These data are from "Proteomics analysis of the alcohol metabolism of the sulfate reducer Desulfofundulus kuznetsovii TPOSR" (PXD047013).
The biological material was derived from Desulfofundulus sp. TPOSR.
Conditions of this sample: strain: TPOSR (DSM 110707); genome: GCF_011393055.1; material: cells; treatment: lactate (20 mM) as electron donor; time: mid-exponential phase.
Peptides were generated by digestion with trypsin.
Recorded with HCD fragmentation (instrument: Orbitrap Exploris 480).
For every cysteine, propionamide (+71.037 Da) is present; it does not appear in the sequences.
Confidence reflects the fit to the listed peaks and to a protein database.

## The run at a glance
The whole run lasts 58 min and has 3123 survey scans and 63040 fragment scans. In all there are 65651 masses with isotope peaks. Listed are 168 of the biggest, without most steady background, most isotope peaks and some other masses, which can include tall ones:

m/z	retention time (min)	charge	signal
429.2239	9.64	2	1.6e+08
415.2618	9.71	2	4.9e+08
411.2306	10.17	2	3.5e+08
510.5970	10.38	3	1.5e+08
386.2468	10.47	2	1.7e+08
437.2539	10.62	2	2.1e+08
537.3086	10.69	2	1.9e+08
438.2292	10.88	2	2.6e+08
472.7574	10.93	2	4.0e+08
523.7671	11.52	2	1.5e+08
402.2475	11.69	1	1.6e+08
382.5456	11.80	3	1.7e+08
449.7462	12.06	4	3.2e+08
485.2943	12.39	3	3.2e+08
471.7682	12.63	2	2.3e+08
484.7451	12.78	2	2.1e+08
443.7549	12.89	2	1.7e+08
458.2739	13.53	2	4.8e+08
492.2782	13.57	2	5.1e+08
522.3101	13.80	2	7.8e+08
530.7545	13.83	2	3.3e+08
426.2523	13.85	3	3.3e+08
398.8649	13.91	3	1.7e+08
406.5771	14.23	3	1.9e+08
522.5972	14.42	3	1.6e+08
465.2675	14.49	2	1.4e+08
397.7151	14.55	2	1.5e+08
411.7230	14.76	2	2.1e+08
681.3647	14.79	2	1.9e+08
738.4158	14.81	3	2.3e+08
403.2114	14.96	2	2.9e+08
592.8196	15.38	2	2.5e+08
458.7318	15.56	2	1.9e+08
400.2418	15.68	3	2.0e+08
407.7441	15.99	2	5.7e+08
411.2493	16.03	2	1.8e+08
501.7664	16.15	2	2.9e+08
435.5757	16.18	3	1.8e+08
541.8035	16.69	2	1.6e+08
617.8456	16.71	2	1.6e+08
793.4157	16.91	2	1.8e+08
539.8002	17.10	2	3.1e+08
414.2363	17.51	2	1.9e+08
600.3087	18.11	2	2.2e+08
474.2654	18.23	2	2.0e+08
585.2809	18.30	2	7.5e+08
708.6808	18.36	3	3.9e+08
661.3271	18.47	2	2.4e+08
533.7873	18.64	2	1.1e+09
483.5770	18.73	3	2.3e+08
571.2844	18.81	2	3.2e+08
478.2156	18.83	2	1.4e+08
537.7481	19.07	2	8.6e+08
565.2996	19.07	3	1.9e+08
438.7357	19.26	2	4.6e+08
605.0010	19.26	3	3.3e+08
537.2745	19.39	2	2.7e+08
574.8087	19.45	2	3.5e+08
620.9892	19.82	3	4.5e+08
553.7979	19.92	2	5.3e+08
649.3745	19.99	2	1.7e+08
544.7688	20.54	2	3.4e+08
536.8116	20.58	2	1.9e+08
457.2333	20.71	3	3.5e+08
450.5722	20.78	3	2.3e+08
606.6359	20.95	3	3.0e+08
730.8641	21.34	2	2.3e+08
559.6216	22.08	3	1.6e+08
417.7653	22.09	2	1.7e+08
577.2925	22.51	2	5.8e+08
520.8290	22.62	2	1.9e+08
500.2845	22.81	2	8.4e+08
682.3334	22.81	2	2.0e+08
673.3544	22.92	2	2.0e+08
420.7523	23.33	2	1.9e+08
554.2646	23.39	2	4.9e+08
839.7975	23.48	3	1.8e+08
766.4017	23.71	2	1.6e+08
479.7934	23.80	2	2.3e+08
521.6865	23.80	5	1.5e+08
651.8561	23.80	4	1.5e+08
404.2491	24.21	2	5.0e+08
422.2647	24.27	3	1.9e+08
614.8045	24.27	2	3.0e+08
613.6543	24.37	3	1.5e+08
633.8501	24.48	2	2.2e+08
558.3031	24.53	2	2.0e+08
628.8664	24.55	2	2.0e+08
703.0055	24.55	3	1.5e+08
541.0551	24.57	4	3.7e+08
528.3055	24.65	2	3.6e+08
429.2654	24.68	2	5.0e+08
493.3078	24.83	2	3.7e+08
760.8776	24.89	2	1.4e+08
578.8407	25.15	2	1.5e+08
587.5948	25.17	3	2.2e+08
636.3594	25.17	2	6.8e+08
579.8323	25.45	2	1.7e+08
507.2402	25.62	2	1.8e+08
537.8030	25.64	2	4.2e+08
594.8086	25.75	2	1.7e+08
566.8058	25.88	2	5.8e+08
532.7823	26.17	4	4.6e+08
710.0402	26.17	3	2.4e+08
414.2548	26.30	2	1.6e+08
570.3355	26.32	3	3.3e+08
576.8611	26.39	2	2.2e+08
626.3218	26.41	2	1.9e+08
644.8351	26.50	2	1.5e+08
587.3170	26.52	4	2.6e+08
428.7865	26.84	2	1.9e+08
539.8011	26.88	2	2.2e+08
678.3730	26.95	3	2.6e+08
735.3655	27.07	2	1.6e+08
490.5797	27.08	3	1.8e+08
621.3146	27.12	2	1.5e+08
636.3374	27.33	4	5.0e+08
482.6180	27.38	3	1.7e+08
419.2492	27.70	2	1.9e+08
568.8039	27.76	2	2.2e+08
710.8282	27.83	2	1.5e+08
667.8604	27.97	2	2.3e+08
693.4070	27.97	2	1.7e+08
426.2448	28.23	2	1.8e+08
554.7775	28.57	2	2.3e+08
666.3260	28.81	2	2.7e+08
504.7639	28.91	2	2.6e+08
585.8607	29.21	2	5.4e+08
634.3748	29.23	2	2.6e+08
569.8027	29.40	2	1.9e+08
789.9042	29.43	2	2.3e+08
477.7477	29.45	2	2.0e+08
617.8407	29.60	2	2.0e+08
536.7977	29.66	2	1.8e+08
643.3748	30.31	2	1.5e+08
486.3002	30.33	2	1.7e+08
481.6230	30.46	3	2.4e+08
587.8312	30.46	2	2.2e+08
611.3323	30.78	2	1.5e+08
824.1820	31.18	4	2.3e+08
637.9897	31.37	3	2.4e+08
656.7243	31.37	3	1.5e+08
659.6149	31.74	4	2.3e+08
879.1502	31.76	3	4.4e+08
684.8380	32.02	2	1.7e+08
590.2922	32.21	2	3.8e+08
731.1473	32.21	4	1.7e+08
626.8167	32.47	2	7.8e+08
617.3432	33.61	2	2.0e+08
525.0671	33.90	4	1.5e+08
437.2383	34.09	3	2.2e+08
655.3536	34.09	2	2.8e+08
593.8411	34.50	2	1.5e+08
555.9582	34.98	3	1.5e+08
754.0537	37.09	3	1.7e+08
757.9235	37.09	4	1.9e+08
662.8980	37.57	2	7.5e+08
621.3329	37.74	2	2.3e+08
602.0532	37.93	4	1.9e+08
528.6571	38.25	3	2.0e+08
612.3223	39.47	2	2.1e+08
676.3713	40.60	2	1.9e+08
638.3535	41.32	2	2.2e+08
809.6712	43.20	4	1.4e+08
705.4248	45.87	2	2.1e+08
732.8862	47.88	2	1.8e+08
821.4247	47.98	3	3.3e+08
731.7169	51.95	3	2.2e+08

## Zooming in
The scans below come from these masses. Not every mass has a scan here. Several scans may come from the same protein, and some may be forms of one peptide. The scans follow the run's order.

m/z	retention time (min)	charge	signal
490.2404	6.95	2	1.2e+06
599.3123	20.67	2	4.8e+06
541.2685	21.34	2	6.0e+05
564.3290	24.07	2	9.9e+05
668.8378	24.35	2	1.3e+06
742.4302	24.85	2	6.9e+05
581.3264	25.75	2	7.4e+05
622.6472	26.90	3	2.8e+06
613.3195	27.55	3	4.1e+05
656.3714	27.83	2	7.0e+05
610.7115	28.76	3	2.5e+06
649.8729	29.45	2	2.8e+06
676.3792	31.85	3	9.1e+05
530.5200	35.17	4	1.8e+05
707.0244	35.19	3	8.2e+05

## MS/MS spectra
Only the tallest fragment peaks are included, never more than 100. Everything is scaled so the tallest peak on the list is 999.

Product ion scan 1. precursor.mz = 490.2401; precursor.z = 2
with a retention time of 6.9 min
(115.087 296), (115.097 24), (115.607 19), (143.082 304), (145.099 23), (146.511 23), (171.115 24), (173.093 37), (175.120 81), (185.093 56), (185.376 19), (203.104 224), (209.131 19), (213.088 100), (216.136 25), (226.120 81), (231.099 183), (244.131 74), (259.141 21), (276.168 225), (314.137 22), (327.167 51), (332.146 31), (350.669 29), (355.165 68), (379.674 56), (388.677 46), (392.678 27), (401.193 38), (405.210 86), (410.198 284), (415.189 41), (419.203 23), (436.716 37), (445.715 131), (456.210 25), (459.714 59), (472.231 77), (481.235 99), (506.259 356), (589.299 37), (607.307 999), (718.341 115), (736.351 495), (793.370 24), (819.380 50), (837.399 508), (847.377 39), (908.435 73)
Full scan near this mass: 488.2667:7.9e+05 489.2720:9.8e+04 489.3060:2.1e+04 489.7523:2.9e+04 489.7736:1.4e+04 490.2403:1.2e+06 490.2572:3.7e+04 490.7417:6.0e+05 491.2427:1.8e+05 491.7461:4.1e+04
Candidates, best first:
* AATETTETR (99%)
From: endopeptidase La (SAMN02745219_03050, A0A1M6L4L8, Desulfofundulus thermosubterraneus)
Matched peaks: 115.087: a2, 143.082: b2, 145.099: internal AT-28, 173.093: internal AT, 175.120: y1, 185.093: internal TT-18, 203.104: internal TT, 213.088: internal TE-18, 216.136: a3, 226.120: b3-18, 231.099: internal TE, 244.131: b3, 259.141: y2-17, 276.168: y2, 314.137: internal TET-18, 332.146: internal TET, 355.165: b4-18, 405.210: y3, 410.198: y7-18^2, 419.203: y7^2, 445.715: y8-18^2, 456.210: b5-18, 481.235: precursor-18^2, 506.259: y4, 589.299: y5-18, 607.307: y5, 718.341: y6-18, 736.351: y6, 837.399: y7, 908.435: y8

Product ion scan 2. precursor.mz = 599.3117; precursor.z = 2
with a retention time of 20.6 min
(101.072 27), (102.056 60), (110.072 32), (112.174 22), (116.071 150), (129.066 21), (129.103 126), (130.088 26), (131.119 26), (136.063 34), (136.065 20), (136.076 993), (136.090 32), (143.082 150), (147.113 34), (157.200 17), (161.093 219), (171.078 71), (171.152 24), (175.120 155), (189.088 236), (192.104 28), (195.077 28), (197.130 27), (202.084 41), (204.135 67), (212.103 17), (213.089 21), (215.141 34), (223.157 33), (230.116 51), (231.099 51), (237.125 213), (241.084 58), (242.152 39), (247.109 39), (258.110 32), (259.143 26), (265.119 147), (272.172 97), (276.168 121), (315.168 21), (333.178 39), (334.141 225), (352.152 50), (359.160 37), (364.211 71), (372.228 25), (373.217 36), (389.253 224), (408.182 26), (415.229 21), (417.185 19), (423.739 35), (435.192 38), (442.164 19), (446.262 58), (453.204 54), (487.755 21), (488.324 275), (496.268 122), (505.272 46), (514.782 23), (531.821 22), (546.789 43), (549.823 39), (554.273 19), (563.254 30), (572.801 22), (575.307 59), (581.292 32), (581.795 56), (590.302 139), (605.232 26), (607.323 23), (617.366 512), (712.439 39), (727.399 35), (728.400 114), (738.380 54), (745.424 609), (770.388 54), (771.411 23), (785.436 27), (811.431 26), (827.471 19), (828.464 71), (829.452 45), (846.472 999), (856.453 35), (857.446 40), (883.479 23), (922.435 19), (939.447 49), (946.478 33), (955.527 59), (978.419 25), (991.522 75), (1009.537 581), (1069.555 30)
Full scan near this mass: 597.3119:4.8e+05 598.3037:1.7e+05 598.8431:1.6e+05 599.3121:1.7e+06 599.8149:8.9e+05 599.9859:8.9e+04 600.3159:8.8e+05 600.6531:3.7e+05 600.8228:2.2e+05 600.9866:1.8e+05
Candidates, best first:
* STYTQEVLTR (99%)
From: endopeptidase La (SAMN02745219_03050, A0A1M6L4L8, Desulfofundulus thermosubterraneus)
Matched peaks: 101.072: Imm-Q, 102.056: Imm-E, 136.076: Imm-Y, 161.093: a2, 171.078: b2-18, 175.120: y1, 189.088: b2, 197.130: internal LT-18, 212.103: internal TQ-18, 215.141: internal LT, 230.116: internal TQ, 237.125: internal TY-28, 247.109: internal TY-18, 258.110: internal QE, 259.143: y2-17, 265.119: internal TY, 276.168: y2, 334.141: b3-18, 352.152: b3, 359.160: internal TQE, 364.211: y6-18^2, 372.228: y3-17, 373.217: y6^2, 389.253: y3, 415.229: y7-17^2, 423.739: y7^2, 435.192: b4-18, 453.204: b4, 488.324: y4, 496.268: y8-18^2, 505.272: y8^2, 546.789: y9-18^2, 563.254: b5-18, 590.302: precursor-18^2, 617.366: y5, 728.400: y6-17, 745.424: y6, 828.464: y7-18, 829.452: y7-17, 846.472: y7, 991.522: y8-18, 1009.537: y8

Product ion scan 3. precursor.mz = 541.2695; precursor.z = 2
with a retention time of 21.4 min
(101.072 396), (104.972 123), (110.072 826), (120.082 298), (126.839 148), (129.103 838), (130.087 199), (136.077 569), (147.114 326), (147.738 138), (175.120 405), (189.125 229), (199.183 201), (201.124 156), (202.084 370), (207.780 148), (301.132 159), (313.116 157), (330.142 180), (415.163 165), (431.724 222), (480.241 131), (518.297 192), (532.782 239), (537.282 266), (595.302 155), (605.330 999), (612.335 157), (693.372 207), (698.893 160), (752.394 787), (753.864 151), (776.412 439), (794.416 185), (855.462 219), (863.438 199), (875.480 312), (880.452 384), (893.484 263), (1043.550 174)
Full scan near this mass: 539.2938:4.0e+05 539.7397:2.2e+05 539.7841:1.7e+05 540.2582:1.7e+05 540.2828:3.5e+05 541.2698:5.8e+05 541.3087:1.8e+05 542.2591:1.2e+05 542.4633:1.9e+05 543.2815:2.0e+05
Candidates, best first: unassigned

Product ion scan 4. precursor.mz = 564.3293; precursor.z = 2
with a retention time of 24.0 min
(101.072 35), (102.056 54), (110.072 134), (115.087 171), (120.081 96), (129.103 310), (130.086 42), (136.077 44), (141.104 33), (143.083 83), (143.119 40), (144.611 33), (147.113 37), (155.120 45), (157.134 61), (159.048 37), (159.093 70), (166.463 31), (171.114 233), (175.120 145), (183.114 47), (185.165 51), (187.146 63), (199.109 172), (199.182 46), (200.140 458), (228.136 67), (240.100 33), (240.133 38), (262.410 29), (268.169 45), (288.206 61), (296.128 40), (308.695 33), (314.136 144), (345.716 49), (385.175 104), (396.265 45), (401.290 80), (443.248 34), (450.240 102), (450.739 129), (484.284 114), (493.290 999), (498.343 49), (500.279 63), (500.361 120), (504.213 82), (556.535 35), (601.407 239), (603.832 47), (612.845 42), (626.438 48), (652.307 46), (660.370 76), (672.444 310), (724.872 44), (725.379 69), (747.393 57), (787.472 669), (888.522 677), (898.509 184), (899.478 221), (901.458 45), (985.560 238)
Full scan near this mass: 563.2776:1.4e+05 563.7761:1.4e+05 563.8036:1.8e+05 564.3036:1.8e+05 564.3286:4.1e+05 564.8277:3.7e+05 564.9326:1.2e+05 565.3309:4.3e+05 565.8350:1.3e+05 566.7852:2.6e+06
Candidates, best first:
* AAPTDATVLIR (99%)
From: PAS domain S-box-containing protein (SAMN02745219_00107, A0A1M6ADT3, Desulfofundulus thermosubterraneus)
Matched peaks: 115.087: a2, 143.083: b2, 171.114: internal PT-28, 175.120: y1, 199.109: internal PT, 240.133: b3, 288.206: y2, 296.128: internal PTD-18, 314.136: internal PTD, 385.175: internal APTD, 401.290: y3, 484.284: y9-18^2, 493.290: y9^2, 500.361: y4, 601.407: y5, 672.444: y6, 787.472: y7, 888.522: y8

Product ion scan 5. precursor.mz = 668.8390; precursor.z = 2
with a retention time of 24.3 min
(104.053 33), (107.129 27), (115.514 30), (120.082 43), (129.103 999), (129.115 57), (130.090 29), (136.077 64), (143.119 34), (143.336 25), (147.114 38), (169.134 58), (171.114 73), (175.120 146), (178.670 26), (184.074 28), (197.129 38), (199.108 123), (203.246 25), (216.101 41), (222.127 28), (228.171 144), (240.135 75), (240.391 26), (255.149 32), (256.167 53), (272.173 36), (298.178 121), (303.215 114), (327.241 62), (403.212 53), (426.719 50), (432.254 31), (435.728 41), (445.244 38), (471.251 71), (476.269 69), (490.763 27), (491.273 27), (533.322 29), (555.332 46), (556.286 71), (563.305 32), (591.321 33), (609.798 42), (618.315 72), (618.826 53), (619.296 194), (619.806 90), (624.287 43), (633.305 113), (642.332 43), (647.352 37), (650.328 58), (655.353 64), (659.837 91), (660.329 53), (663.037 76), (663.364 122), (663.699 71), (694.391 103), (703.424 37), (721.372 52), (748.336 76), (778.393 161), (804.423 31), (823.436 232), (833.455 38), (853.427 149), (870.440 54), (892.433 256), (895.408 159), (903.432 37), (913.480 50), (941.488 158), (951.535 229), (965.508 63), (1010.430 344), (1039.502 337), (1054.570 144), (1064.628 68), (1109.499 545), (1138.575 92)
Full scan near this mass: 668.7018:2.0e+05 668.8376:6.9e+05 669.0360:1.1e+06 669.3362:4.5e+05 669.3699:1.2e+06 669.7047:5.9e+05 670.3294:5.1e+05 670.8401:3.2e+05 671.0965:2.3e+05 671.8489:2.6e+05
Candidates, best first:
* VKVDFDTEMPR (99%)
From: endopeptidase La (SAMN02745219_03050, A0A1M6L4L8, Desulfofundulus thermosubterraneus)
Matched peaks: 104.053: Imm-M, 120.082: Imm-F, 129.115: Imm-R, 175.120: y1, 228.171: b2, 255.149: y2-17, 272.173: y2, 327.241: b3, 403.212: y3, 619.296: y10^2, 633.305: y5, 659.837: precursor-18^2, 660.329: precursor-17^2, 748.336: y6, 895.408: y7, 1010.430: y8, 1109.499: y9

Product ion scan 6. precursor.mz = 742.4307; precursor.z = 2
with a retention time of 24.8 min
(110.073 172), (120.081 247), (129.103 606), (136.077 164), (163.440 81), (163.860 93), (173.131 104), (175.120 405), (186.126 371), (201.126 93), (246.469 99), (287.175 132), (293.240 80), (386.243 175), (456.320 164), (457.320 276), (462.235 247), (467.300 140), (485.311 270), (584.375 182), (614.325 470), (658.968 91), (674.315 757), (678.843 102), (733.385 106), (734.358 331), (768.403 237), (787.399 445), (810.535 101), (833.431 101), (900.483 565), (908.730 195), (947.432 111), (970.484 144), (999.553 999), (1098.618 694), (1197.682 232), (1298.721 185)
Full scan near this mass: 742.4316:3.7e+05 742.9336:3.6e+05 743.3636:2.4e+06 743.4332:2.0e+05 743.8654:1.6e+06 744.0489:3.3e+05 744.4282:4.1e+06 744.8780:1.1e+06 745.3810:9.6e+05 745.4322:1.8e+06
Candidates, best first:
* GKTVVVLLPDTGER (99%)
From: Cysteine synthase (cysK, A0A6N7IML4, Desulfofundulus thermobenzoicus)
Matched peaks: 173.131: internal TV-28, 175.120: y1, 186.126: b2, 201.126: internal TV, 287.175: b3, 386.243: b4, 462.235: y4, 467.300: b5-18, 485.311: b5, 584.375: b6, 674.315: y6, 787.399: y7, 810.535: b8, 900.483: y8, 999.553: y9, 1098.618: y10, 1197.682: y11, 1298.721: y12

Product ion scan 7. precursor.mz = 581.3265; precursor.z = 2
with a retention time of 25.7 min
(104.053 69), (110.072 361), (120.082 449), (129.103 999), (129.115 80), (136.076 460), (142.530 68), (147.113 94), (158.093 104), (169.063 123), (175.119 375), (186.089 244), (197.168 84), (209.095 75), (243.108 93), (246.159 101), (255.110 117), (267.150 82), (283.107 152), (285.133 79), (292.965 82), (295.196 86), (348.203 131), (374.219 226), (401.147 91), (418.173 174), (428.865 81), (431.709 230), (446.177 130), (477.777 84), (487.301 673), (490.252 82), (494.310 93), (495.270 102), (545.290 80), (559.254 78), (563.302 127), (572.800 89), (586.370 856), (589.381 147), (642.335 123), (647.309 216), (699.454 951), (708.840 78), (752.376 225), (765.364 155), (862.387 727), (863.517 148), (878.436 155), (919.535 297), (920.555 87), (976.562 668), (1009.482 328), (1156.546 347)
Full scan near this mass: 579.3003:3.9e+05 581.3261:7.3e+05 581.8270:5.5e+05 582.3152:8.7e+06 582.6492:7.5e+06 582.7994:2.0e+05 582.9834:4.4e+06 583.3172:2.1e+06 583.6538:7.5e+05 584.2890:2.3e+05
Candidates, best first:
* ANGGYLVLQAR (99%)
From: endopeptidase La (SAMN02745219_03050, A0A1M6L4L8, Desulfofundulus thermosubterraneus)
Matched peaks: 129.115: Imm-R, 136.076: Imm-Y, 158.093: a2, 169.063: b2-17, 175.119: y1, 186.089: b2, 243.108: b3, 246.159: y2, 283.107: b4-17, 374.219: y3, 487.301: y4, 559.254: b6-17, 572.800: precursor-17^2, 586.370: y5, 699.454: y6, 919.535: y8, 976.562: y9

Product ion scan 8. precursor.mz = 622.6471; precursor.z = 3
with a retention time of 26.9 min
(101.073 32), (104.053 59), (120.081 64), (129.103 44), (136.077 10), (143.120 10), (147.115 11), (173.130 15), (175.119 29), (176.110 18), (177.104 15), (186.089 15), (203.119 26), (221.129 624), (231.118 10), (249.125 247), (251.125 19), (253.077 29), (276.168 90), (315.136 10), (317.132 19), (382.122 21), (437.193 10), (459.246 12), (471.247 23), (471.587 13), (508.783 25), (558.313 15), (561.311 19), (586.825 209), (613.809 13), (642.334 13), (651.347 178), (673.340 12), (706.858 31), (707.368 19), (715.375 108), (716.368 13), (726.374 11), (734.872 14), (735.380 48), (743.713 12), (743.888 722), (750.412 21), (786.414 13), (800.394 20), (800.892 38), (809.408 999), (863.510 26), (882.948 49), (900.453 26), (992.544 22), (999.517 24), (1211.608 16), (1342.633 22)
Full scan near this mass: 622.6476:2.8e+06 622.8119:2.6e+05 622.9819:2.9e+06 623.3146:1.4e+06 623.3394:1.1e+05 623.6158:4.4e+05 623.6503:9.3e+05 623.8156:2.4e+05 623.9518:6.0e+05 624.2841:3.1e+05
Candidates, best first:
* TFMGQEGVVNIERETR (99%)
From: endopeptidase La (SAMN02745219_03050, A0A1M6L4L8, Desulfofundulus thermosubterraneus)
Matched peaks: 101.073: Imm-Q, 104.053: Imm-M, 120.081: Imm-F, 175.119: y1, 186.089: internal GQ, 221.129: a2, 249.125: b2, 276.168: y2, 317.132: internal MGQ, 437.193: b4, 459.246: y7^2, 508.783: y8^2, 558.313: y9^2, 561.311: y4, 586.825: y10^2, 651.347: y11^2, 706.858: y12-17^2, 715.375: y12^2, 735.380: y13-17^2, 743.888: y13^2, 786.414: y6-17, 800.394: y14-18^2, 800.892: y14-17^2, 809.408: y14^2, 882.948: y15^2, 900.453: y7-17, 999.517: y8-17

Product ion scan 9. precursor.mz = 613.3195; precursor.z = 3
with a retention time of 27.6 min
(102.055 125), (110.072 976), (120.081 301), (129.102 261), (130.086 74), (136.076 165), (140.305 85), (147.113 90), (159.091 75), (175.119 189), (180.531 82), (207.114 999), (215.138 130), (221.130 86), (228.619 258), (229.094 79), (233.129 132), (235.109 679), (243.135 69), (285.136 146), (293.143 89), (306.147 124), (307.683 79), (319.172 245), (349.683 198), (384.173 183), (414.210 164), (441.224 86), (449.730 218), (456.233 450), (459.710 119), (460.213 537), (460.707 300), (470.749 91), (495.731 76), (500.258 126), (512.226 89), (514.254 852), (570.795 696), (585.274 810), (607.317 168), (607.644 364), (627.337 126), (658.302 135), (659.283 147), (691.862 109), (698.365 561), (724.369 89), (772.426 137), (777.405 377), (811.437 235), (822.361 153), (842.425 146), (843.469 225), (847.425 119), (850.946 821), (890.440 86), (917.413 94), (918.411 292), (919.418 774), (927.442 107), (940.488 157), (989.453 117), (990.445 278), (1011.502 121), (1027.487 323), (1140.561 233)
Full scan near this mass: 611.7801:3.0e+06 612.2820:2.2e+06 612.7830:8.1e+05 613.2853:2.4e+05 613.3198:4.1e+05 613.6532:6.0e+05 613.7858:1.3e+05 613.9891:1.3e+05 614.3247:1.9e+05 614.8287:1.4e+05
Candidates, best first:
* HFDRTGLAELIEHGSR (99%)
From: endopeptidase La (SAMN02745219_03050, A0A1M6L4L8, Desulfofundulus thermosubterraneus)
Matched peaks: 102.055: Imm-E, 110.072: Imm-H, 120.081: Imm-F, 175.119: y1, 215.138: internal EL-28, 228.619: y4^2, 243.135: internal EL, 285.136: b2, 293.143: y5^2, 319.172: y3, 349.683: y6^2, 414.210: b7^2, 441.224: b8-17^2, 449.730: b8^2, 456.233: y4, 470.749: y8^2, 514.254: b9^2, 570.795: b10^2, 585.274: y5, 607.317: precursor-18^3, 607.644: precursor-17^3, 627.337: b11^2, 691.862: b12^2, 698.365: y6, 777.405: y14^2, 811.437: y7, 842.425: y15-17^2, 850.946: y15^2, 940.488: y8, 1011.502: y9, 1027.487: b9, 1140.561: b10

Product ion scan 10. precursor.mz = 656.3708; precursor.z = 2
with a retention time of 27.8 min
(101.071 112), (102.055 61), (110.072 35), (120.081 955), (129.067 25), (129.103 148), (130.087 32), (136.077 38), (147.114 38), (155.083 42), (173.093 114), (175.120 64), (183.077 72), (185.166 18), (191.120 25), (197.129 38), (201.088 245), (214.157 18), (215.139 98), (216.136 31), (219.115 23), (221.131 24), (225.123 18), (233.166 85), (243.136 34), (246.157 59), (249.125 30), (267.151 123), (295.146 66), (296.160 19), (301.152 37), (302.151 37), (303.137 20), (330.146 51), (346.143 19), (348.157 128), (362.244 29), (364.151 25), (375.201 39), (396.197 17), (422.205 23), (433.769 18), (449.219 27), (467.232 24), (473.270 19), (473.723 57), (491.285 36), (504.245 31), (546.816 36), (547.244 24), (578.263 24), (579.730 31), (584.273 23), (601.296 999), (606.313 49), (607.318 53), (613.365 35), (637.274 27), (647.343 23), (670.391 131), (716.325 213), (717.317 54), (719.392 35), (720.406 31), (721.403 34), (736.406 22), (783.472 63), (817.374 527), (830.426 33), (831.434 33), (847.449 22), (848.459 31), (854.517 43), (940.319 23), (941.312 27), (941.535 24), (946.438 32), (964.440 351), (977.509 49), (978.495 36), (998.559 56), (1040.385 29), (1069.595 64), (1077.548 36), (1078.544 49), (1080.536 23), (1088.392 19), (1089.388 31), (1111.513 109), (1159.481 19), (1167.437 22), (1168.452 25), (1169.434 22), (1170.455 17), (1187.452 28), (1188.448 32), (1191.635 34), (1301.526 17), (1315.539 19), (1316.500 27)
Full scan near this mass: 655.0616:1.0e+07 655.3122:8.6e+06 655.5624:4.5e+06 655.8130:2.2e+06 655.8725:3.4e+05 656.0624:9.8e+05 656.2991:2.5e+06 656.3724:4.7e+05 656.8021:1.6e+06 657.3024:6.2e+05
Candidates, best first:
* EIAGSAIGPLVER (90%)
From: endopeptidase La (SAMN02745219_03050, A0A1M6L4L8, Desulfofundulus thermosubterraneus)
Matched peaks: 102.055: a1, 175.120: y1, 215.139: a2, 225.123: b2-18, 243.136: b2, 296.160: b3-18, 613.365: y5, 670.391: y6, 783.472: y7, 854.517: y8, 941.535: y9, 998.559: y10, 1069.595: y11

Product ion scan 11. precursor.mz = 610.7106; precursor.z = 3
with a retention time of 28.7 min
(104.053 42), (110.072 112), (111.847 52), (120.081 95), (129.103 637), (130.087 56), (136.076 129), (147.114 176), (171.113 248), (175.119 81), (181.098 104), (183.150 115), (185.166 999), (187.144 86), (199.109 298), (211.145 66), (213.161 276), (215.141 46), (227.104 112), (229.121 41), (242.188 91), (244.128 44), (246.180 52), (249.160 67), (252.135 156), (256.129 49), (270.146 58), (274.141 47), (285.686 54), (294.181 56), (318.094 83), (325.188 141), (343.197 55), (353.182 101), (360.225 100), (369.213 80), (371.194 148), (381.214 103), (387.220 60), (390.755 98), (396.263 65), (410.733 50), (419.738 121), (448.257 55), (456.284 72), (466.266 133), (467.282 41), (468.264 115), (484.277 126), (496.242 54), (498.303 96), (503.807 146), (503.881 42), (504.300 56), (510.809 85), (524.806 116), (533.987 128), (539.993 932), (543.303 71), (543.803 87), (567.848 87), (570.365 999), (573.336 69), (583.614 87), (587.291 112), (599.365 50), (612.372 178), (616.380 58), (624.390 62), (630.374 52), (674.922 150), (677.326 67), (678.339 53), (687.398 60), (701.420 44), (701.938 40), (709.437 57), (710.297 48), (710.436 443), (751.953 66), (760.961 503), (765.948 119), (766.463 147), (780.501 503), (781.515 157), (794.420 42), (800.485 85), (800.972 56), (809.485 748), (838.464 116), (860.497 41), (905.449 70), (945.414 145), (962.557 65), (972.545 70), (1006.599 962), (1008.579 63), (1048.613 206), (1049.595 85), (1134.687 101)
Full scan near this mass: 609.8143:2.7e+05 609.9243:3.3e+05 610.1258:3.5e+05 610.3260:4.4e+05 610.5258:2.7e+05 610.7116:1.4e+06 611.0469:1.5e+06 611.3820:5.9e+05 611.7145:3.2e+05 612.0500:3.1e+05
Candidates, best first:
* LVPTATLKPEPIPLNVK (99%)
From: endopeptidase La (SAMN02745219_03050, A0A1M6L4L8, Desulfofundulus thermosubterraneus)
Matched peaks: 129.103: y1-18, 130.087: y1-17, 147.114: y1, 171.113: internal PT-28, 181.098: internal PT-18, 183.150: internal PI-28, 185.166: a2, 187.144: internal TL-28, 199.109: internal PT, 211.145: internal PI, 213.161: b2, 215.141: internal TL, 227.104: internal PE, 242.188: internal LK, 246.180: y2, 252.135: internal PTA-18, 256.129: internal TAT-18, 270.146: internal PTA, 274.141: internal TAT, 285.686: y5^2, 325.188: internal PLN, 343.197: y3-17, 360.225: y3, 369.213: internal VPTA, 371.194: internal PTAT, 390.755: y7^2, 456.284: y4-17, 484.277: internal PTATL, 503.807: y9^2, 539.993: y15^3, 567.848: y10^2, 570.365: y5, 612.372: internal PTATLK, 624.390: y11^2, 674.922: y12^2, 710.436: y13^2, 751.953: y14-18^2, 760.961: y14^2, 780.501: y7, 800.485: y15-18^2, 800.972: y15-17^2, 809.485: y15^2, 1006.599: y9, 1134.687: y10

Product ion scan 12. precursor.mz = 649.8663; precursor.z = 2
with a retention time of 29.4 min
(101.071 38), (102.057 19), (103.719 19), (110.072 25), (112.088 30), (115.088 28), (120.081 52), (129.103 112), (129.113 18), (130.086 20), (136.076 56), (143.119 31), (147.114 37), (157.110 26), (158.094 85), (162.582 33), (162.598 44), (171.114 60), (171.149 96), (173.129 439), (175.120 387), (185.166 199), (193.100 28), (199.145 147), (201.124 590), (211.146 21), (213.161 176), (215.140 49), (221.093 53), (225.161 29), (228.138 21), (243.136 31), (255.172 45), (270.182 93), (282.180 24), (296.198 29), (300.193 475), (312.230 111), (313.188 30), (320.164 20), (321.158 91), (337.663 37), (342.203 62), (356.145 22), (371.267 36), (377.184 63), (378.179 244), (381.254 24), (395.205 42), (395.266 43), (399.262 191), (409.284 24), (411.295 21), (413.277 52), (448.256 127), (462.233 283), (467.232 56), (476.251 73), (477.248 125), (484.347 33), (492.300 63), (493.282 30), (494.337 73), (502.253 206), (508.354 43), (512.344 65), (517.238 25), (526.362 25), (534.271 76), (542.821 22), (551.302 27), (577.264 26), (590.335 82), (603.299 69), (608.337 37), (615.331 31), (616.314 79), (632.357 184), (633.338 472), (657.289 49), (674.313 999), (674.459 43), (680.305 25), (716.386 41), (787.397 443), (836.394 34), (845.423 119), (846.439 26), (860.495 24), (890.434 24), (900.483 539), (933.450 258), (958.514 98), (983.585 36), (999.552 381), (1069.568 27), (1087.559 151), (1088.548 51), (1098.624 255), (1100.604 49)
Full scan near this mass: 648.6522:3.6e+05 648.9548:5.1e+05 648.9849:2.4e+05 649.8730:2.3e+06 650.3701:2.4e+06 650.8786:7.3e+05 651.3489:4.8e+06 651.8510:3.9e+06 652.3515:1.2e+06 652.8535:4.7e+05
Against scan 6, this peptide measures about 185.13 Da lighter. The peaks in common include that scan's y1, y4, y6, y7, y8, y9 and y10.
Candidates, best first:
* TVVVLLPDTGER (90%)
From: Cysteine synthase (cysK, A0A6N7IML4, Desulfofundulus thermobenzoicus)
Matched peaks: 102.057: Imm-E, 112.088: Imm-R-17, 129.113: Imm-R, 157.110: y1-18, 158.094: y1-17, 171.149: internal VV-28, 173.129: a2, 175.120: y1, 199.145: internal VV, 201.124: b2, 211.146: internal LP, 282.180: b3-18, 300.193: b3, 312.230: internal VVL, 337.663: y6^2, 371.267: a4, 381.254: b4-18, 399.262: b4, 411.295: internal VVVL, 462.233: y4, 494.337: b5-18, 512.344: b5, 577.264: y5, 657.289: y6-17, 674.313: y6, 787.397: y7, 900.483: y8, 999.552: y9, 1098.624: y10
Probably mixed in: VLEIELTPEEK (2+, m/z 650.36): 147.114: y1, 213.161: b2, 342.203: b3, 502.253: y4, 603.299: y5, 716.386: y6, 958.514: y8, 1087.559: y9

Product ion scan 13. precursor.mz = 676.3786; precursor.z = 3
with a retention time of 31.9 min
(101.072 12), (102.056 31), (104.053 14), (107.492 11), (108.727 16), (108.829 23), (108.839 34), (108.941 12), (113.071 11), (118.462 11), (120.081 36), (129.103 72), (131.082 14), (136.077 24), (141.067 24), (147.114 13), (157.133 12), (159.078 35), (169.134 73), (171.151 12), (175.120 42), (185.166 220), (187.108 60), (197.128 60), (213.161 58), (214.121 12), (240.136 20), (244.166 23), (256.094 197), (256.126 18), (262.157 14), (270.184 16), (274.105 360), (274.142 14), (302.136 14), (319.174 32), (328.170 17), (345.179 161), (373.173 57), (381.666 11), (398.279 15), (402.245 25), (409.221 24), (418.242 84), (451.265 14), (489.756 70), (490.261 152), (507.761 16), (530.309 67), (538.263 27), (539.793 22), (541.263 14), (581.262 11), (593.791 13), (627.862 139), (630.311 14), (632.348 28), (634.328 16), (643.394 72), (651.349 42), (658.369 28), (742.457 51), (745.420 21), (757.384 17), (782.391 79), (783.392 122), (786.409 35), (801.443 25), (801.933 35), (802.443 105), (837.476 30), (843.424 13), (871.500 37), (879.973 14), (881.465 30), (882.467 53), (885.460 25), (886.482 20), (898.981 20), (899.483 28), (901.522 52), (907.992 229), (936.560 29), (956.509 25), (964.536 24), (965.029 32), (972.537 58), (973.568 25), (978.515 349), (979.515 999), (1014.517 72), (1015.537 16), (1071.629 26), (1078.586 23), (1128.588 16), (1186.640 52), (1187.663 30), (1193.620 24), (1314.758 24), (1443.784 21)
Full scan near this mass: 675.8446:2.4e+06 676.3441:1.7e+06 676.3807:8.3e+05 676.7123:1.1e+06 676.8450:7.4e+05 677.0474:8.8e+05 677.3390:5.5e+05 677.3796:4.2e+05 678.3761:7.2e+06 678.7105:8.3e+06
Candidates, best first:
* VIGGVSAEKDVTEVIQLNR (99%)
From: PAS domain S-box-containing protein (SAMN02745219_00107, A0A1M6ADT3, Desulfofundulus thermosubterraneus)
Matched peaks: 101.072: Imm-Q, 102.056: Imm-E, 175.120: y1, 185.166: a2, 213.161: b2, 214.121: internal GGV, 270.184: b3, 373.173: internal EKD, 402.245: y3, 530.309: y4, 634.328: b13-18^2, 643.394: y5, 742.457: y6, 801.443: y14^2, 871.500: y7, 898.981: y17-18^2, 899.483: y17-17^2, 907.992: y17^2, 956.509: b10, 964.536: y18^2, 965.029: y18^2 isotope, 972.537: y8, 1071.629: y9, 1186.640: y10, 1314.758: y11, 1443.784: y12

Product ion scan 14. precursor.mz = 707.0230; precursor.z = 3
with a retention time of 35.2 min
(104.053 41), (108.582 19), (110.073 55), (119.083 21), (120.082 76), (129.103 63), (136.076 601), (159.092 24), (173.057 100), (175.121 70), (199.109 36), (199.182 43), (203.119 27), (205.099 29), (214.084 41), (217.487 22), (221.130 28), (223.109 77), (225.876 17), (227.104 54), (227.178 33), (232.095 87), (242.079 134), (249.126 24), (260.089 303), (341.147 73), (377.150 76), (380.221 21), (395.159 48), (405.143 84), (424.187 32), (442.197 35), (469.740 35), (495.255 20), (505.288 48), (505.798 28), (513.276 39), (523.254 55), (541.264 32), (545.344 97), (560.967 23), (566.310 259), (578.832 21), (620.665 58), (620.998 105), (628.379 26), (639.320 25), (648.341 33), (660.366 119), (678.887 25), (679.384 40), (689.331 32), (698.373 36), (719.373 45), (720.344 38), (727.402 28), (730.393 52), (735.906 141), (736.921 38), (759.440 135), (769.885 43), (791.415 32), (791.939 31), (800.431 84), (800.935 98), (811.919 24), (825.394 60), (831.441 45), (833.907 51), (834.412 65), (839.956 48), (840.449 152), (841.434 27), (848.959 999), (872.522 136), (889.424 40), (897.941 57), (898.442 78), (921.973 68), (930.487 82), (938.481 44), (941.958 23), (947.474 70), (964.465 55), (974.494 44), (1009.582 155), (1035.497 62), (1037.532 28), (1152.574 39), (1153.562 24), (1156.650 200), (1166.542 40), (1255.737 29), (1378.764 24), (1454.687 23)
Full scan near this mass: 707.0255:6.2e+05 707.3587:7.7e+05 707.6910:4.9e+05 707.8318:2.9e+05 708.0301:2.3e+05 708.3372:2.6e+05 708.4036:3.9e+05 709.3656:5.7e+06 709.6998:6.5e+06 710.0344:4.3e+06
Candidates, best first:
* DGSYPENTVFHLVDEKLR (99%)
From: endopeptidase La (SAMN02745219_03050, A0A1M6L4L8, Desulfofundulus thermosubterraneus)
Matched peaks: 110.073: Imm-H, 120.082: Imm-F, 136.076: Imm-Y, 173.057: b2, 175.121: y1, 199.109: internal PE-28, 227.104: internal PE, 232.095: a3, 242.079: b3-18, 260.089: b3, 341.147: internal PEN, 380.221: y6^2, 405.143: b4-18, 442.197: internal PENT, 505.288: y8^2, 541.264: internal PENTV, 545.344: y4, 578.832: y9^2, 620.665: y15^3, 620.998: y15^3 isotope, 660.366: y5, 678.887: y11^2, 679.384: y11^2 isotope, 727.402: y12-17^2, 735.906: y12^2, 759.440: y6, 791.415: y13-18^2, 800.431: y13^2, 800.935: y13^2 isotope, 839.956: y14-18^2, 840.449: y14-17^2, 848.959: y14^2, 872.522: y7, 921.973: y15-17^2, 930.487: y15^2, 964.465: b17-17^2, 1009.582: y8, 1156.650: y9, 1255.737: y10

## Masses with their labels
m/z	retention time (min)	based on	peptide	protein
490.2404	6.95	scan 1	AATETTETR	endopeptidase La (A0A1M6L4L8)
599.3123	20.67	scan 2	STYTQEVLTR	endopeptidase La (A0A1M6L4L8)
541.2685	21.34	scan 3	unknown	-
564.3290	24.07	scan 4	AAPTDATVLIR	PAS domain S-box-containing protein (A0A1M6ADT3)
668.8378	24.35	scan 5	VKVDFDTEMPR	endopeptidase La (A0A1M6L4L8)
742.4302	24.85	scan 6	GKTVVVLLPDTGER	cysK
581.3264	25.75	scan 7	ANGGYLVLQAR	endopeptidase La (A0A1M6L4L8)
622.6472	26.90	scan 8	TFMGQEGVVNIERETR	endopeptidase La (A0A1M6L4L8)
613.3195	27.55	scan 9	HFDRTGLAELIEHGSR	endopeptidase La (A0A1M6L4L8)
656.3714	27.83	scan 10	EIAGSAIGPLVER	endopeptidase La (A0A1M6L4L8)
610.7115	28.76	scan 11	LVPTATLKPEPIPLNVK	endopeptidase La (A0A1M6L4L8)
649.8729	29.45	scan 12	TVVVLLPDTGER	cysK
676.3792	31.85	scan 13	VIGGVSAEKDVTEVIQLNR	PAS domain S-box-containing protein (A0A1M6ADT3)
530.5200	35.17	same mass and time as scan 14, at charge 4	DGSYPENTVFHLVDEKLR	endopeptidase La (A0A1M6L4L8)
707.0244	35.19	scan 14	DGSYPENTVFHLVDEKLR	endopeptidase La (A0A1M6L4L8)

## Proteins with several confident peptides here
- Scans 1, 2, 5, 7, 8, 9, 10, 11 and 14: 9 peptides of endopeptidase La (SAMN02745219_03050, A0A1M6L4L8, Desulfofundulus thermosubterraneus). These scans cover residues 2-10, 77-86, 248-260, 369-379, 411-427, 453-463, 486-501, 602-617 and 776-793 of its 814 residues.
- Scans 4 and 13: 2 peptides of PAS domain S-box-containing protein (SAMN02745219_00107, A0A1M6ADT3, Desulfofundulus thermosubterraneus). These scans cover residues 170-188 and 235-245 of its 537 residues.
- Scans 6 and 12: 2 peptides of Cysteine synthase (cysK, A0A6N7IML4, Desulfofundulus thermobenzoicus). These scans cover residues 288-301 of its 308 residues.